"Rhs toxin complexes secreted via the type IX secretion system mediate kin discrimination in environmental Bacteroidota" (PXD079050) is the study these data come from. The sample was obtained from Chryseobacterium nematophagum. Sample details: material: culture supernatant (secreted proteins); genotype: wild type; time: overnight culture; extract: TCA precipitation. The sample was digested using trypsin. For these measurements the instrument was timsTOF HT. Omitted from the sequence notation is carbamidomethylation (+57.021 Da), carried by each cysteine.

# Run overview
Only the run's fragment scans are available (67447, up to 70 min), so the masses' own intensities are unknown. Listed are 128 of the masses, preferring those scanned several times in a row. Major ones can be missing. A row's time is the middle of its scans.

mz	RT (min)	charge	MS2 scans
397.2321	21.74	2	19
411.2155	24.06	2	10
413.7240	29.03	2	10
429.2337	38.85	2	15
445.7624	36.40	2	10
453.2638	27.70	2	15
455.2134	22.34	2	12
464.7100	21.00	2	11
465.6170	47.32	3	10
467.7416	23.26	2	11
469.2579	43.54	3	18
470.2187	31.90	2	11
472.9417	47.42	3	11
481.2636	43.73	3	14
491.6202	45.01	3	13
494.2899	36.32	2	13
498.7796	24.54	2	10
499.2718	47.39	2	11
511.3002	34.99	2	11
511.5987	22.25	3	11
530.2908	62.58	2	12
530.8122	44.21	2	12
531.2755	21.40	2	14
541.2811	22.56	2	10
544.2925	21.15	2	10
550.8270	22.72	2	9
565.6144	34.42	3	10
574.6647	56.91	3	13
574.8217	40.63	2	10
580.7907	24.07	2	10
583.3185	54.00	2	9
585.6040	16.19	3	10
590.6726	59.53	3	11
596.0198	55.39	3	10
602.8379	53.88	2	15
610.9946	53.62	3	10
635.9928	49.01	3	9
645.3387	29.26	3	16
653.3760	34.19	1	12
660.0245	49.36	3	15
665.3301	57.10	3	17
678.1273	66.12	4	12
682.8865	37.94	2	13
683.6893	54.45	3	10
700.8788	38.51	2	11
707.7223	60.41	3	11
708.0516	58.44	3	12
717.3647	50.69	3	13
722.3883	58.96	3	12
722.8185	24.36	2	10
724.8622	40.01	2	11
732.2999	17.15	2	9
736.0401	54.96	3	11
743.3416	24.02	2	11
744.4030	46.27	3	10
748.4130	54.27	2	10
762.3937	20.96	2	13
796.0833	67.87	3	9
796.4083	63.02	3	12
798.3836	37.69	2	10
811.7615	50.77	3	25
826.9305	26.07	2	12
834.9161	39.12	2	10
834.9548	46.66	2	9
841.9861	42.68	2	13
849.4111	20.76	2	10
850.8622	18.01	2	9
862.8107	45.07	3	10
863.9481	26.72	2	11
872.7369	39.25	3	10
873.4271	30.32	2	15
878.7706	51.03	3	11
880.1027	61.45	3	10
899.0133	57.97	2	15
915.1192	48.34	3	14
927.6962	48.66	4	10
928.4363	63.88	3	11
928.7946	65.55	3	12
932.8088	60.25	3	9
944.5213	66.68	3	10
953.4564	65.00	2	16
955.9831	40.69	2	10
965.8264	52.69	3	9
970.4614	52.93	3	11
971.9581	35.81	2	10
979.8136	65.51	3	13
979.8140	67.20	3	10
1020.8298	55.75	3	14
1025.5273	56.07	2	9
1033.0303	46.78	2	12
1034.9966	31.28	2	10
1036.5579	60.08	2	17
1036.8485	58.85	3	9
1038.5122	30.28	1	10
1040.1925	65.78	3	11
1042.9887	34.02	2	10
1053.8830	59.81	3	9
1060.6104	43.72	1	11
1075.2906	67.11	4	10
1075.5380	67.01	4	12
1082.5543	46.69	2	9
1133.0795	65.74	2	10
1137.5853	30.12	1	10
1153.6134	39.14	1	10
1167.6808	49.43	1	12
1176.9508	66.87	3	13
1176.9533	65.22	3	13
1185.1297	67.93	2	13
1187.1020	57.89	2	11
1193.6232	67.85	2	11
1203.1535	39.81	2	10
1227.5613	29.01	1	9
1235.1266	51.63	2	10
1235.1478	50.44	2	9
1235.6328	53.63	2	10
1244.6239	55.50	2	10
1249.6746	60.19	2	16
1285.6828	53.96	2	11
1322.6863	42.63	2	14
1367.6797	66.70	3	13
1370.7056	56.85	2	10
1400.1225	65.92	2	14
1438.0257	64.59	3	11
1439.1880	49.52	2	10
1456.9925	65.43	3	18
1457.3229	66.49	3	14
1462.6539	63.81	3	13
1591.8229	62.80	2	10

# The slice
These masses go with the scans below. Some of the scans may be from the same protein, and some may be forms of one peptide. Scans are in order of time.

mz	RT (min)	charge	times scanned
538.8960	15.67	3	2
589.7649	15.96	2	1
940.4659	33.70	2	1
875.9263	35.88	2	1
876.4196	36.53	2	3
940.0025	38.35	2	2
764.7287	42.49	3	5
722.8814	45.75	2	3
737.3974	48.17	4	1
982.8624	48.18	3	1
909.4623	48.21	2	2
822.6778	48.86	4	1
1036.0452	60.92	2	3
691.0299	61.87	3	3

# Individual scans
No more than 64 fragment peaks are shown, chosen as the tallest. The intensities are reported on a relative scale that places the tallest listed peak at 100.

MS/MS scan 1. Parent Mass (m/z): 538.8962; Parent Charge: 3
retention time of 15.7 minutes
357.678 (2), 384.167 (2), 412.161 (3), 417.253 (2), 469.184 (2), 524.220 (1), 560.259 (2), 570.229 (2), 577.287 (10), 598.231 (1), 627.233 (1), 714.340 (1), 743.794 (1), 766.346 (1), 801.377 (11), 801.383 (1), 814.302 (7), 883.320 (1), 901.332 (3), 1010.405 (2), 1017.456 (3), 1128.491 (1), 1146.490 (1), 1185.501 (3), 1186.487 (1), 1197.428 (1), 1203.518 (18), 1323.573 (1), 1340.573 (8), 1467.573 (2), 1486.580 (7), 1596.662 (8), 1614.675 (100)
Ion assignments:
357.678,y5(2+)
384.167,a3
412.161,b3
417.253,y3
469.184,b4
560.259,y4-17
570.229,a5
577.287,y4
598.231,b5
714.340,y5
801.377,y6
814.302,b7
883.320,b8-18
901.332,b8
1017.456,y8
1128.491,y9-18
1146.490,y9
1185.501,y10-18
1186.487,y10-17
1203.518,y10
1340.573,y11
1614.675,parent
Plausible peptides:
1. (pyro)-QYHGETDSHCNRK (almost certain)
Source protein: Triosephosphate isomerase (tpiA, A0A3M7L7U7)

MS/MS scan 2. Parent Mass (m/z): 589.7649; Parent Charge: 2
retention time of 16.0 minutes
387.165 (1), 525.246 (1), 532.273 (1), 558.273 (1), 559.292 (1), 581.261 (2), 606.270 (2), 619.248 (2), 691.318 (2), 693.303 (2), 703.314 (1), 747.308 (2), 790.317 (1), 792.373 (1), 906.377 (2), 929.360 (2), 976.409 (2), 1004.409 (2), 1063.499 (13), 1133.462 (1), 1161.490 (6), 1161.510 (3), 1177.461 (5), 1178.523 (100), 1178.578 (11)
Ion assignments:
387.165,b3
581.261,parent-17(2+)
619.248,b5
691.318,y5
747.308,b6
792.373,y6
976.409,a8
1004.409,b8
1063.499,y8
1178.523,parent
Plausible peptides:
1. DRDTMQQER (highly likely)
Source protein: Glycine--tRNA ligase (glyQS, A0A3M7TDB9)

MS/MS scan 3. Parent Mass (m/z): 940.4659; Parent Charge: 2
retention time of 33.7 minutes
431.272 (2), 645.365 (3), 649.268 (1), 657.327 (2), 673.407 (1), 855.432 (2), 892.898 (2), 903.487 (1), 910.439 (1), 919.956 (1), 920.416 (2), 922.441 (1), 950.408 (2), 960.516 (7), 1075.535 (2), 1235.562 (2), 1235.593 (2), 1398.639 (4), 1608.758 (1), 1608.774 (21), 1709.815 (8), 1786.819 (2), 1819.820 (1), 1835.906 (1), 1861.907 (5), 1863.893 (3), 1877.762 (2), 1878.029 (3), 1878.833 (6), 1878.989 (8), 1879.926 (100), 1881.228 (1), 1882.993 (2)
Ion assignments:
431.272,y3
645.365,b6
649.268,PIYCN(deam) internal
673.407,y5
903.487,y7
920.416,b8
960.516,y8
1075.535,y9
1235.562,y10
1398.639,y11
1608.774,y13
1709.815,y14
1879.926,parent
Plausible peptides:
1. GLTPIYCN(deam)GETLEQRK (almost certain)
Source protein: Triosephosphate isomerase (tpiA, A0A3M7L7U7)

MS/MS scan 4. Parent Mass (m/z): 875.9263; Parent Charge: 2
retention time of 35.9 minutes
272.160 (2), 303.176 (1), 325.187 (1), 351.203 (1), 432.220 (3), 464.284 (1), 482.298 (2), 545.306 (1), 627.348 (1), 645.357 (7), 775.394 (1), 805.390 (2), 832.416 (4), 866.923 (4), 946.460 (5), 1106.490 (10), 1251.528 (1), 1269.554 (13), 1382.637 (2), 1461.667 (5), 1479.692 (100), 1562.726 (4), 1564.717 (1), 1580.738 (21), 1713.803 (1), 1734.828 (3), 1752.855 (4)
Compared with scan 3, this peptide measures about 129.08 Da lighter. Shared peaks include that scan's b6. Moved by the same mass: scan 3's y9 to 946.460 (y8 here), y10 to 1106.490 (y9 here), y11 to 1269.554 (y10 here), y13 to 1479.692 (y12 here), y14 to 1580.738 (y13 here).
Ion assignments:
272.160,b3
303.176,y2
351.203,b4-18
432.220,y3
464.284,b5-18
482.298,b5
545.306,y4
627.348,b6-18
645.357,b6
775.394,y6
805.390,b7
832.416,y7
866.923,parent-18(2+)
946.460,y8
1106.490,y9
1269.554,y10
1382.637,y11
1461.667,y12-18
1479.692,y12
1562.726,y13-18
1580.738,y13
Plausible peptides:
1. GLTPIYCNGETLEQR (almost certain)
Source protein: Triosephosphate isomerase (tpiA, A0A3M7L7U7)

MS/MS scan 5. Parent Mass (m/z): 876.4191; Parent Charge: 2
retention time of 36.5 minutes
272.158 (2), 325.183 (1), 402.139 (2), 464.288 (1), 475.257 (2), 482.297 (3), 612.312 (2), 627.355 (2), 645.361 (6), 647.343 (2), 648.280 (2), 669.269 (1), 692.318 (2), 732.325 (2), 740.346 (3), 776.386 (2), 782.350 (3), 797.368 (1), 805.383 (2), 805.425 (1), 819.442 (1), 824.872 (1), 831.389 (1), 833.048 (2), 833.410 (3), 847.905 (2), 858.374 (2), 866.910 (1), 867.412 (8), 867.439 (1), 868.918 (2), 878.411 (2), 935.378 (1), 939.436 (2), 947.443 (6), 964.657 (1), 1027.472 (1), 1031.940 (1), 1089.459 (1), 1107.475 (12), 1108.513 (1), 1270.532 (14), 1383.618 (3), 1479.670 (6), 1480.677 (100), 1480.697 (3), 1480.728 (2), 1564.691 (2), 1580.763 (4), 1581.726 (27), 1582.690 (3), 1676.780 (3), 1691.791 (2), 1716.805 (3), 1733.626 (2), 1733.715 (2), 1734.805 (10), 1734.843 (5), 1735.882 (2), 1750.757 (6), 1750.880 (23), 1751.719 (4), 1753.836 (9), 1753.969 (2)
Against scan 4, the neutral mass is about 0.99 Da heavier. The peaks in common include scan 4's b3, b5, b6 and b7. Shifted by that mass: that scan's y6 to 776.386, y7 to 833.410, y8 to 947.443, y9 to 1107.475, y10 to 1270.532.
Ion assignments:
272.158,b3
464.288,b5-18
475.257,TPIY internal
482.297,b5
627.355,b6-18
645.361,b6
647.343,y5
648.280,PIYCN internal
692.318,y11(2+)
732.325,y12-17(2+)
776.386,y6
782.350,y13-18(2+)
805.383,b7
833.410,y7
847.905,y14(2+)
867.412,parent-18(2+)
947.443,y8
1089.459,y9-18
1107.475,y9
1270.532,y10
1383.618,y11
1480.677,y12
1564.691,y13-17
1581.726,y13
1676.780,y14-18
Plausible peptides:
1. GLTPIYCNGETLEQ(deam)R (highly likely)
Source protein: Triosephosphate isomerase (tpiA, A0A3M7L7U7)

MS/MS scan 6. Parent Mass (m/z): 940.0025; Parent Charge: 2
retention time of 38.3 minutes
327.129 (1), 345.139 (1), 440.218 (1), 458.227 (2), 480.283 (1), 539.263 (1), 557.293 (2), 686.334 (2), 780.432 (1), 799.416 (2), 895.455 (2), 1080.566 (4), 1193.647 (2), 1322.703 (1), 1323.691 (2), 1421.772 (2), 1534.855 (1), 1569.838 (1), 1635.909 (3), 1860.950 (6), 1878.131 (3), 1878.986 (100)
Ion assignments:
327.129,b3-18
345.139,b3
440.218,b4-18
458.227,b4
480.283,y4
557.293,b5
686.334,b6
780.432,y7
799.416,b7
895.455,y8
1080.566,y10
1193.647,y11
1322.703,y12
1421.772,y13
1534.855,y14
1569.838,b15
1635.909,y15
1878.986,parent
Plausible peptides:
1. NETLVEIGKDNSVGLYK (almost certain)
Source protein: Uncharacterized protein (D1631_08865, A0A3M7TH98)

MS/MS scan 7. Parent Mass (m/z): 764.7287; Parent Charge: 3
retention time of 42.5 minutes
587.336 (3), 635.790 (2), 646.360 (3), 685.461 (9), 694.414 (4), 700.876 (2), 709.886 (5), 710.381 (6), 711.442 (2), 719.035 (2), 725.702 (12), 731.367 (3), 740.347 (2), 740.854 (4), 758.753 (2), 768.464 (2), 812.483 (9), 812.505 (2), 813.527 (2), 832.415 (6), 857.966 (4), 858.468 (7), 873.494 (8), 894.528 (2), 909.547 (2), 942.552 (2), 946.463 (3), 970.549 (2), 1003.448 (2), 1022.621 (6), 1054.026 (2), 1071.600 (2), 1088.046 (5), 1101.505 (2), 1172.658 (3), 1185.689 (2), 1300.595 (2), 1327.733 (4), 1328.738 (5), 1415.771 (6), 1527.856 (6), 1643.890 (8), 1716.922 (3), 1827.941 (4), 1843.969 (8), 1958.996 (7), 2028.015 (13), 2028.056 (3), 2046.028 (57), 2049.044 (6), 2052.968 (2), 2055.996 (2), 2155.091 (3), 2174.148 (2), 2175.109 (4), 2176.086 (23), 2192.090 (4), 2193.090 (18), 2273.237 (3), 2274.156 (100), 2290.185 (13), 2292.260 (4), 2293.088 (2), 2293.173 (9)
Ion assignments:
646.360,y5
694.414,b7-17
711.442,b7
740.347,y12(2+)
740.854,y12(2+) iso1
812.483,b8
832.415,y7
909.547,b9
946.463,y8
1022.621,b10
1054.026,y18(2+)
1185.689,b11
1327.733,b12-18
1328.738,b12-18 iso1
Plausible peptides:
1. LALDKGLTPIYCNGETLEQR with an M+1 precursor (highly likely)
Source protein: Triosephosphate isomerase (tpiA, A0A3M7L7U7)

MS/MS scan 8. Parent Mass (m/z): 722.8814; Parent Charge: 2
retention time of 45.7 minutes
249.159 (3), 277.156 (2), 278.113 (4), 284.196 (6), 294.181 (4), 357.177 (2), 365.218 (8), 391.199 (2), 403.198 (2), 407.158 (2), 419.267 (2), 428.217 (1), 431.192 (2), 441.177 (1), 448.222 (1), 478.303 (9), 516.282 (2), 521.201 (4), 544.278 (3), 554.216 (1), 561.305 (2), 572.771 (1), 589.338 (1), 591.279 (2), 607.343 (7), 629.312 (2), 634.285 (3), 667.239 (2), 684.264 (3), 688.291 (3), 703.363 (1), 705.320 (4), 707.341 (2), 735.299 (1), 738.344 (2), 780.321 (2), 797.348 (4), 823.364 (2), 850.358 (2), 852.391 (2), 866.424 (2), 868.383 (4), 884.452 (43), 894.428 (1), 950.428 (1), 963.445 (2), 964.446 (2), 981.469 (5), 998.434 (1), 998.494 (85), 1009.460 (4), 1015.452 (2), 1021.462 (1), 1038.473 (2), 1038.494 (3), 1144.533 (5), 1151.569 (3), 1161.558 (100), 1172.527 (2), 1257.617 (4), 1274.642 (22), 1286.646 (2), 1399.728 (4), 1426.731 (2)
Ion assignments:
249.159,LY-28 internal
277.156,LY internal
278.113,YN internal
284.196,b2
419.267,a3
572.771,y9-17(2+)
591.279,b9-18(2+)
629.312,y10-17(2+)
981.469,y8-17
998.494,y8
1144.533,y9-17
1161.558,y9
1257.617,y10-17
1274.642,y10
Plausible peptides:
1. K(ac)LYFNVDYNVK (about even)
2. (ac)-KLYNFVDYNVK (less likely)
Source protein: 4-alpha-glucanotransferase (D1632_04330, A0A3M7LED3), if the peptide is right

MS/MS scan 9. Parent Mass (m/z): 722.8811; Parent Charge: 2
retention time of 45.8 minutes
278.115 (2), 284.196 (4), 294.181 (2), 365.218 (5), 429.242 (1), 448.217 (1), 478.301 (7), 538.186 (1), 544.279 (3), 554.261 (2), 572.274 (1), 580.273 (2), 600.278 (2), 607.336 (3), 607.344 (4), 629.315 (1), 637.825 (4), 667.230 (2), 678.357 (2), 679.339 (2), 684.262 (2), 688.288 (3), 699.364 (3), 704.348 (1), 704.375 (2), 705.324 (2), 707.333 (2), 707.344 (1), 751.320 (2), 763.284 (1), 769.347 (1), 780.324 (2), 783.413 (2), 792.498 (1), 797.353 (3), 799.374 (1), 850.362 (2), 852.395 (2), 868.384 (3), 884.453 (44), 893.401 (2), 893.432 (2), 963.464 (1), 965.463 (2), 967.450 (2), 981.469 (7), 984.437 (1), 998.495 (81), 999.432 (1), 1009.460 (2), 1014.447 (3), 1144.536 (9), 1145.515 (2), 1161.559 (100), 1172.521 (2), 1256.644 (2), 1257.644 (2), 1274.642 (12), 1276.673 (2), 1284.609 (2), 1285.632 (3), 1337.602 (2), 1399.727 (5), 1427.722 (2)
Ion assignments:
278.115,YN internal
284.196,b2
572.274,y9-18(2+)
629.315,y10-17(2+)
637.825,y10(2+)
981.469,y8-17
998.495,y8
1144.536,y9-17
1161.559,y9
1274.642,y10
Plausible peptides:
1. K(ac)LYFNVDYNVK (more likely than not)
Source protein: 4-alpha-glucanotransferase (D1632_04330, A0A3M7LED3), if the peptide is right

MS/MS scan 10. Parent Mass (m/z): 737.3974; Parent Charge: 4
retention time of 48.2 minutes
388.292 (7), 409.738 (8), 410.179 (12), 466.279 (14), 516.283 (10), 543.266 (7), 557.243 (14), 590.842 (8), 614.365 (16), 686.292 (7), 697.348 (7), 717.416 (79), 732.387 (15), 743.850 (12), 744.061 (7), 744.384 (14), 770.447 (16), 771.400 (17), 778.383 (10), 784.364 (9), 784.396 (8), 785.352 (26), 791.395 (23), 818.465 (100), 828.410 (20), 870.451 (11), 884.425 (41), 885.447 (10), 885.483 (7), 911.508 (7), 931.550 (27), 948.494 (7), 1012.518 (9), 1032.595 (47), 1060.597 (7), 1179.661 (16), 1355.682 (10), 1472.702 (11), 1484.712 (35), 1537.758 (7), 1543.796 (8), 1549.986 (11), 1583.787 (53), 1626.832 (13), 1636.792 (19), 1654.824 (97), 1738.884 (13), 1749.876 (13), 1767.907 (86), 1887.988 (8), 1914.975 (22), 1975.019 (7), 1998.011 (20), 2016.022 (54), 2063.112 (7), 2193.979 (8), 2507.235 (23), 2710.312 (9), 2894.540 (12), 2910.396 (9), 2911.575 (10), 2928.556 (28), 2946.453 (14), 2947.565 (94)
Ion assignments:
388.292,y3
409.738,y7(2+)
410.179,b4
466.279,y8(2+)
557.243,b5
686.292,b6
717.416,y6
744.061,b20(3+)
785.352,b7
818.465,y7
884.425,b8
931.550,y8
1012.518,b9
1032.595,y9
1179.661,y10
1355.682,b12
1484.712,b13
1583.787,b14
1626.832,a15
1636.792,b15-18
1654.824,b15
1749.876,b16-18
1767.907,b16
1914.975,b17
1998.011,b18-18
2016.022,b18
Plausible peptides:
1. SGQHFEVVKNQTEVALFTLTAEEIKK (almost certain)
Source protein: Triosephosphate isomerase (tpiA, A0A3M7L7U7)

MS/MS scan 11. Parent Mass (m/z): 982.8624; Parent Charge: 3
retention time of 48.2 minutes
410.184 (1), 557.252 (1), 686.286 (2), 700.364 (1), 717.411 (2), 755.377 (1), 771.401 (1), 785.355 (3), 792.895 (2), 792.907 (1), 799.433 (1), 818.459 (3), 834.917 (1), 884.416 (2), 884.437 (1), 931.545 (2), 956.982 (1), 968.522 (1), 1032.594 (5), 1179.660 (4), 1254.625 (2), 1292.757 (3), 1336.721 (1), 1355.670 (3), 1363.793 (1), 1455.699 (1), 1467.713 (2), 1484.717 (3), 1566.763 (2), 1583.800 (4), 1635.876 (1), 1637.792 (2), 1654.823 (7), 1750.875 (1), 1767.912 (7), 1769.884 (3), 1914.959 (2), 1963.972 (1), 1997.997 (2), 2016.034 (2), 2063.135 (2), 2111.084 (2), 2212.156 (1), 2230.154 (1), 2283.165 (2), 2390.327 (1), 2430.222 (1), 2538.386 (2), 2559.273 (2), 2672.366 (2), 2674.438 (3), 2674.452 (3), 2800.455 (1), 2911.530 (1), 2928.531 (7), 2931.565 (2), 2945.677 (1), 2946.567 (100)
Same neutral mass as scan 10, in a different charge state and at about the same time. Shared peaks include that scan's b16, b17, b18, y6, y7, y8, y9 and y10.
Ion assignments:
410.184,b4
557.252,b5
686.286,b6
717.411,y6
785.355,b7
818.459,y7
884.416,b8
931.545,y8
1032.594,y9
1179.660,y10
1254.625,b11
1292.757,y11
1355.670,b12
1363.793,y12
1467.713,b13-17
1484.717,b13
1566.763,b14-17
1583.800,b14
1637.792,b15-17
1654.823,b15
1750.875,b16-17
1767.912,b16
1914.959,b17
1997.997,b18-18
2016.034,b18
2063.135,y18
2111.084,b19-18
2212.156,b20-18
2230.154,b20
2283.165,b21-18
2390.327,y21
2430.222,b22
2559.273,b23
2672.366,b24
2674.438,y23
2800.455,b25
2946.567,parent
Plausible peptides:
1. SGQHFEVVKNQTEVALFTLTAEEIKK (almost certain)
Source protein: Triosephosphate isomerase (tpiA, A0A3M7L7U7)

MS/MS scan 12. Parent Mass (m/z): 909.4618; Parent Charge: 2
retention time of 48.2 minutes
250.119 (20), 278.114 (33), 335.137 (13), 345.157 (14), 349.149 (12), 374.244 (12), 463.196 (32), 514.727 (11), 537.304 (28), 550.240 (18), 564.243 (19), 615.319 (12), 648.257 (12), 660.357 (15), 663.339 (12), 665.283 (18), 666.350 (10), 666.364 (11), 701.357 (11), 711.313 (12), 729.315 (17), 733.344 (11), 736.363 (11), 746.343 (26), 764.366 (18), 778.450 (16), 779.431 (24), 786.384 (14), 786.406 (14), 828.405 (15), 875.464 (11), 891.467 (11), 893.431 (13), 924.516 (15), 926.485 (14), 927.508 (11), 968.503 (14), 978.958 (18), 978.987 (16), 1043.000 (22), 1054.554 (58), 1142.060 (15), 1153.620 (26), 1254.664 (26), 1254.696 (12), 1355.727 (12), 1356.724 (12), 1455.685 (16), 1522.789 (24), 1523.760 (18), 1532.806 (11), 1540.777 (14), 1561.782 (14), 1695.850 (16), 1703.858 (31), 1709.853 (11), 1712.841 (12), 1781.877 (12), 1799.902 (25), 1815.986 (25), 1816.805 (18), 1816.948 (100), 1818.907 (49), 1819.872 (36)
Ion assignments:
250.119,a2
278.114,b2
335.137,b3
349.149,YGQ internal
374.244,y3
463.196,b4
537.304,y4
564.243,b5
648.257,b6-17
665.283,b6
666.350,y5
736.363,a7
746.343,b7-18
764.366,b7
779.431,y6
926.485,y7
1054.554,y8
1153.620,y9
1254.664,y10
1355.727,y11
1356.724,y11 iso1
1522.789,y13-18
1523.760,y13-17
1540.777,y13
1703.858,y14
Plausible peptides:
1. NYGQTTVQFIQ(deam)YINK (almost certain)
Source protein: Uncharacterized protein (D1631_08865, A0A3M7TH98)

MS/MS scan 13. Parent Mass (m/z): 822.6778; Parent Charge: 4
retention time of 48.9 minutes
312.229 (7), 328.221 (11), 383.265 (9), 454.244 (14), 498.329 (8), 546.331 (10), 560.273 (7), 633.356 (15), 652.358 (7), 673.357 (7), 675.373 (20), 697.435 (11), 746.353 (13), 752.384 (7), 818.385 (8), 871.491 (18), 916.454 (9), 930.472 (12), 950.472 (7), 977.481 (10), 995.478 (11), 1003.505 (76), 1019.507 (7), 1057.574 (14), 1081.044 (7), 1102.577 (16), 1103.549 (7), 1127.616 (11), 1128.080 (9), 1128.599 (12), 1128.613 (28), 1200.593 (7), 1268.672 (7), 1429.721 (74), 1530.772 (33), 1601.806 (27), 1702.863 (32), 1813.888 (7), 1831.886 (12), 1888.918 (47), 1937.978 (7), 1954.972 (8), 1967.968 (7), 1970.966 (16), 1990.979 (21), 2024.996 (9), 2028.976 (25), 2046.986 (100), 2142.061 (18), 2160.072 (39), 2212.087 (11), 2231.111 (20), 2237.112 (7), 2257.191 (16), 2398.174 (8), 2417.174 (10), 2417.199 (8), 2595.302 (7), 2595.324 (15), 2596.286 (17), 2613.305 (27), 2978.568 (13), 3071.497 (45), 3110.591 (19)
Ion assignments:
312.229,b3
383.265,b4
454.244,PVWA internal
546.331,b5
633.356,y5
675.373,b6
871.491,b8
916.454,y16(2+)
995.478,y18(2+)
1057.574,b9
1128.613,b10
1200.593,y22-17(2+)
1429.721,y12
1530.772,y13
1601.806,y14
1702.863,y15
1813.888,y16-18
1831.886,y16
1888.918,y17
2028.976,y19-18
2046.986,y19
2142.061,y20-18
2160.072,y20
2231.111,y21
2417.174,y22
2595.302,y24-18
2596.286,y24-17
2613.305,y24
3071.497,y28-18
Plausible peptides:
1. VVIAYEPVWAIGTGETATPEQAQ(deam)EIHAHIR (about even)
2. VVIAYEPVWAIGTGETATPEQ(deam)AQEIHAHIR (about even)
Source protein: Triosephosphate isomerase (tpiA, A0A3M7L7U7)

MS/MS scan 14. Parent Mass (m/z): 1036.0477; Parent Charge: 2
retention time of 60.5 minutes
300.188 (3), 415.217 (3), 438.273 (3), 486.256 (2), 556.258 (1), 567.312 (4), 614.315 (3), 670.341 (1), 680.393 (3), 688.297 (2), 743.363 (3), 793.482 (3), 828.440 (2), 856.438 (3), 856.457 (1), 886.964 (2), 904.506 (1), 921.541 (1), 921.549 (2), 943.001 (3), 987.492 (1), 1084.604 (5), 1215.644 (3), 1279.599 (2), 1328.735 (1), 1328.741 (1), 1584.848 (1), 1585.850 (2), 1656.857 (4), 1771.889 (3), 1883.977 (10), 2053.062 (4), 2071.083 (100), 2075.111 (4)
Ion assignments:
300.188,b3
415.217,b4
438.273,y3
486.256,b5
567.312,y4
614.315,b6
680.393,y5
743.363,b7
793.482,y6
856.438,b8
904.506,y7-17
921.541,y7
943.001,y15(2+)
987.492,b9
1084.604,y8
1215.644,y9
1328.735,y10
1585.850,y12
1656.857,y13
1771.889,y14
2071.083,parent
Plausible peptides:
1. SVIDAQQ(deam)LMYQLLEYKK (highly likely)
Source protein: Triosephosphate isomerase (tpiA, A0A3M7L7U7)

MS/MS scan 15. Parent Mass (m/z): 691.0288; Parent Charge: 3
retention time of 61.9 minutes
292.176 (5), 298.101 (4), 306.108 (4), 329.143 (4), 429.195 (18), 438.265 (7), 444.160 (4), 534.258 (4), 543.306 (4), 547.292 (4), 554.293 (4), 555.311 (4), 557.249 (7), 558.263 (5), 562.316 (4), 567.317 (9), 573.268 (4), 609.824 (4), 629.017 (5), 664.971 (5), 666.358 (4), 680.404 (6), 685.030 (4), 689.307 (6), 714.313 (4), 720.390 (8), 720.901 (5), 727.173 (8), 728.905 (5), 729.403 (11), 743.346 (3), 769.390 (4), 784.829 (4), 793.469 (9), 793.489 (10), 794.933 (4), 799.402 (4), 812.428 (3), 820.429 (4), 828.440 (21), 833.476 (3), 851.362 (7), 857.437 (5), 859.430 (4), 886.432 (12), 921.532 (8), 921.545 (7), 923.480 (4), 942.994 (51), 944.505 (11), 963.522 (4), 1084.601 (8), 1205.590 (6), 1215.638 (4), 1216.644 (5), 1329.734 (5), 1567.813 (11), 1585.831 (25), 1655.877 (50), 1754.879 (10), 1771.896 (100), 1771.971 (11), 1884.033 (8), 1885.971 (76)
The same neutral mass as scan 14, in a different charge state. A modification may sit on another residue here, which would move the fragments between the two sites. Shared peaks include scan 14's y5, y6, y7, y8, y9, y12, y14 and y15(2+).
Ion assignments:
329.143,AQ(deam)Q internal
438.265,y3
567.317,y4
680.404,y5
685.030,parent-18(3+)
720.390,y11-17(2+)
728.905,y11(2+)
743.346,b7
793.489,y6
820.429,y13-17(2+)
921.545,y7
942.994,y15(2+)
1084.601,y8
1215.638,y9
1216.644,y9 iso1
1567.813,y12-18
1585.831,y12
1754.879,y14-17
1771.896,y14
Plausible peptides:
1. SVIDAQ(deam)QLMYQLLEYKK (about even)
2. SVIDAQQ(deam)LMYQLLEYKK (less likely)
Source protein: Triosephosphate isomerase (tpiA, A0A3M7L7U7), if the peptide is right

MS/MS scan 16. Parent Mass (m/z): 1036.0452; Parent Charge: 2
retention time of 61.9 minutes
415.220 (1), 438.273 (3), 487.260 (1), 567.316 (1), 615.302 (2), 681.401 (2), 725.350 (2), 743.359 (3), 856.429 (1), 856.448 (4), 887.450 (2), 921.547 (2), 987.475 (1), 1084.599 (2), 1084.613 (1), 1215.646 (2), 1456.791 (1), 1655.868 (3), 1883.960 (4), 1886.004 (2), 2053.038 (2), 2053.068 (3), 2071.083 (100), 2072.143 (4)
Same precursor as scan 14. A modification may sit on another residue here, which would move the fragments between the two sites. Shared peaks include that scan's b7, b8, b9, y3, y4, y7, y8 and y9.
Ion assignments:
415.220,b4
438.273,y3
567.316,y4
615.302,b6
725.350,b7-18
743.359,b7
856.448,b8
921.547,y7
987.475,b9
1084.599,y8
1215.646,y9
1456.791,y11
2071.083,parent
Plausible peptides:
1. SVIDAQ(deam)QLMYQLLEYKK (highly likely)
Source protein: Triosephosphate isomerase (tpiA, A0A3M7L7U7)

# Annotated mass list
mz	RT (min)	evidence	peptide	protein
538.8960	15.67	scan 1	(pyro)-QYHGETDSHCNRK	tpiA
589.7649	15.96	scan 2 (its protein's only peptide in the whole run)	DRDTMQQER	glyQS (rests on one peptide)
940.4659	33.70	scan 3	GLTPIYCN(deam)GETLEQRK	tpiA
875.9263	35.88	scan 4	GLTPIYCNGETLEQR	tpiA
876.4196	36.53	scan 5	GLTPIYCNGETLEQ(deam)R	tpiA
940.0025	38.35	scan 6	NETLVEIGKDNSVGLYK	Uncharacterized protein (A0A3M7TH98)
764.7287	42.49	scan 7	LALDKGLTPIYCNGETLEQR with an M+1 precursor	tpiA
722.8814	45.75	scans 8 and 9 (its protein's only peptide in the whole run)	K(ac)LYFNVDYNVK (uncertain)	4-alpha-glucanotransferase (A0A3M7LED3), if the peptide is right (rests on one peptide)
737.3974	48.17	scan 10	SGQHFEVVKNQTEVALFTLTAEEIKK	tpiA
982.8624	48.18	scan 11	SGQHFEVVKNQTEVALFTLTAEEIKK	tpiA
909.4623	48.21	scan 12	NYGQTTVQFIQ(deam)YINK	Uncharacterized protein (A0A3M7TH98)
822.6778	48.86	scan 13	VVIAYEPVWAIGTGETATPEQAQ(deam)EIHAHIR (site uncertain)	tpiA
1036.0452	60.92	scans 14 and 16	SVIDAQ(deam)QLMYQLLEYKK	tpiA
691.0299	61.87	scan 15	SVIDAQ(deam)QLMYQLLEYKK (uncertain)	tpiA, if the peptide is right

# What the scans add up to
- Scans 1, 3, 4, 5, 7, 10, 11, 13, 14 and 16: 7 peptides of Triosephosphate isomerase (tpiA, A0A3M7L7U7). These scans cover residues 15-31, 101-113 and 116-192 of its 252 residues. Scan 15 may belong here too.
- Scans 6 and 12: 2 peptides of Uncharacterized protein (D1631_08865, A0A3M7TH98). These scans cover residues 25-41 and 108-122 of its 175 residues.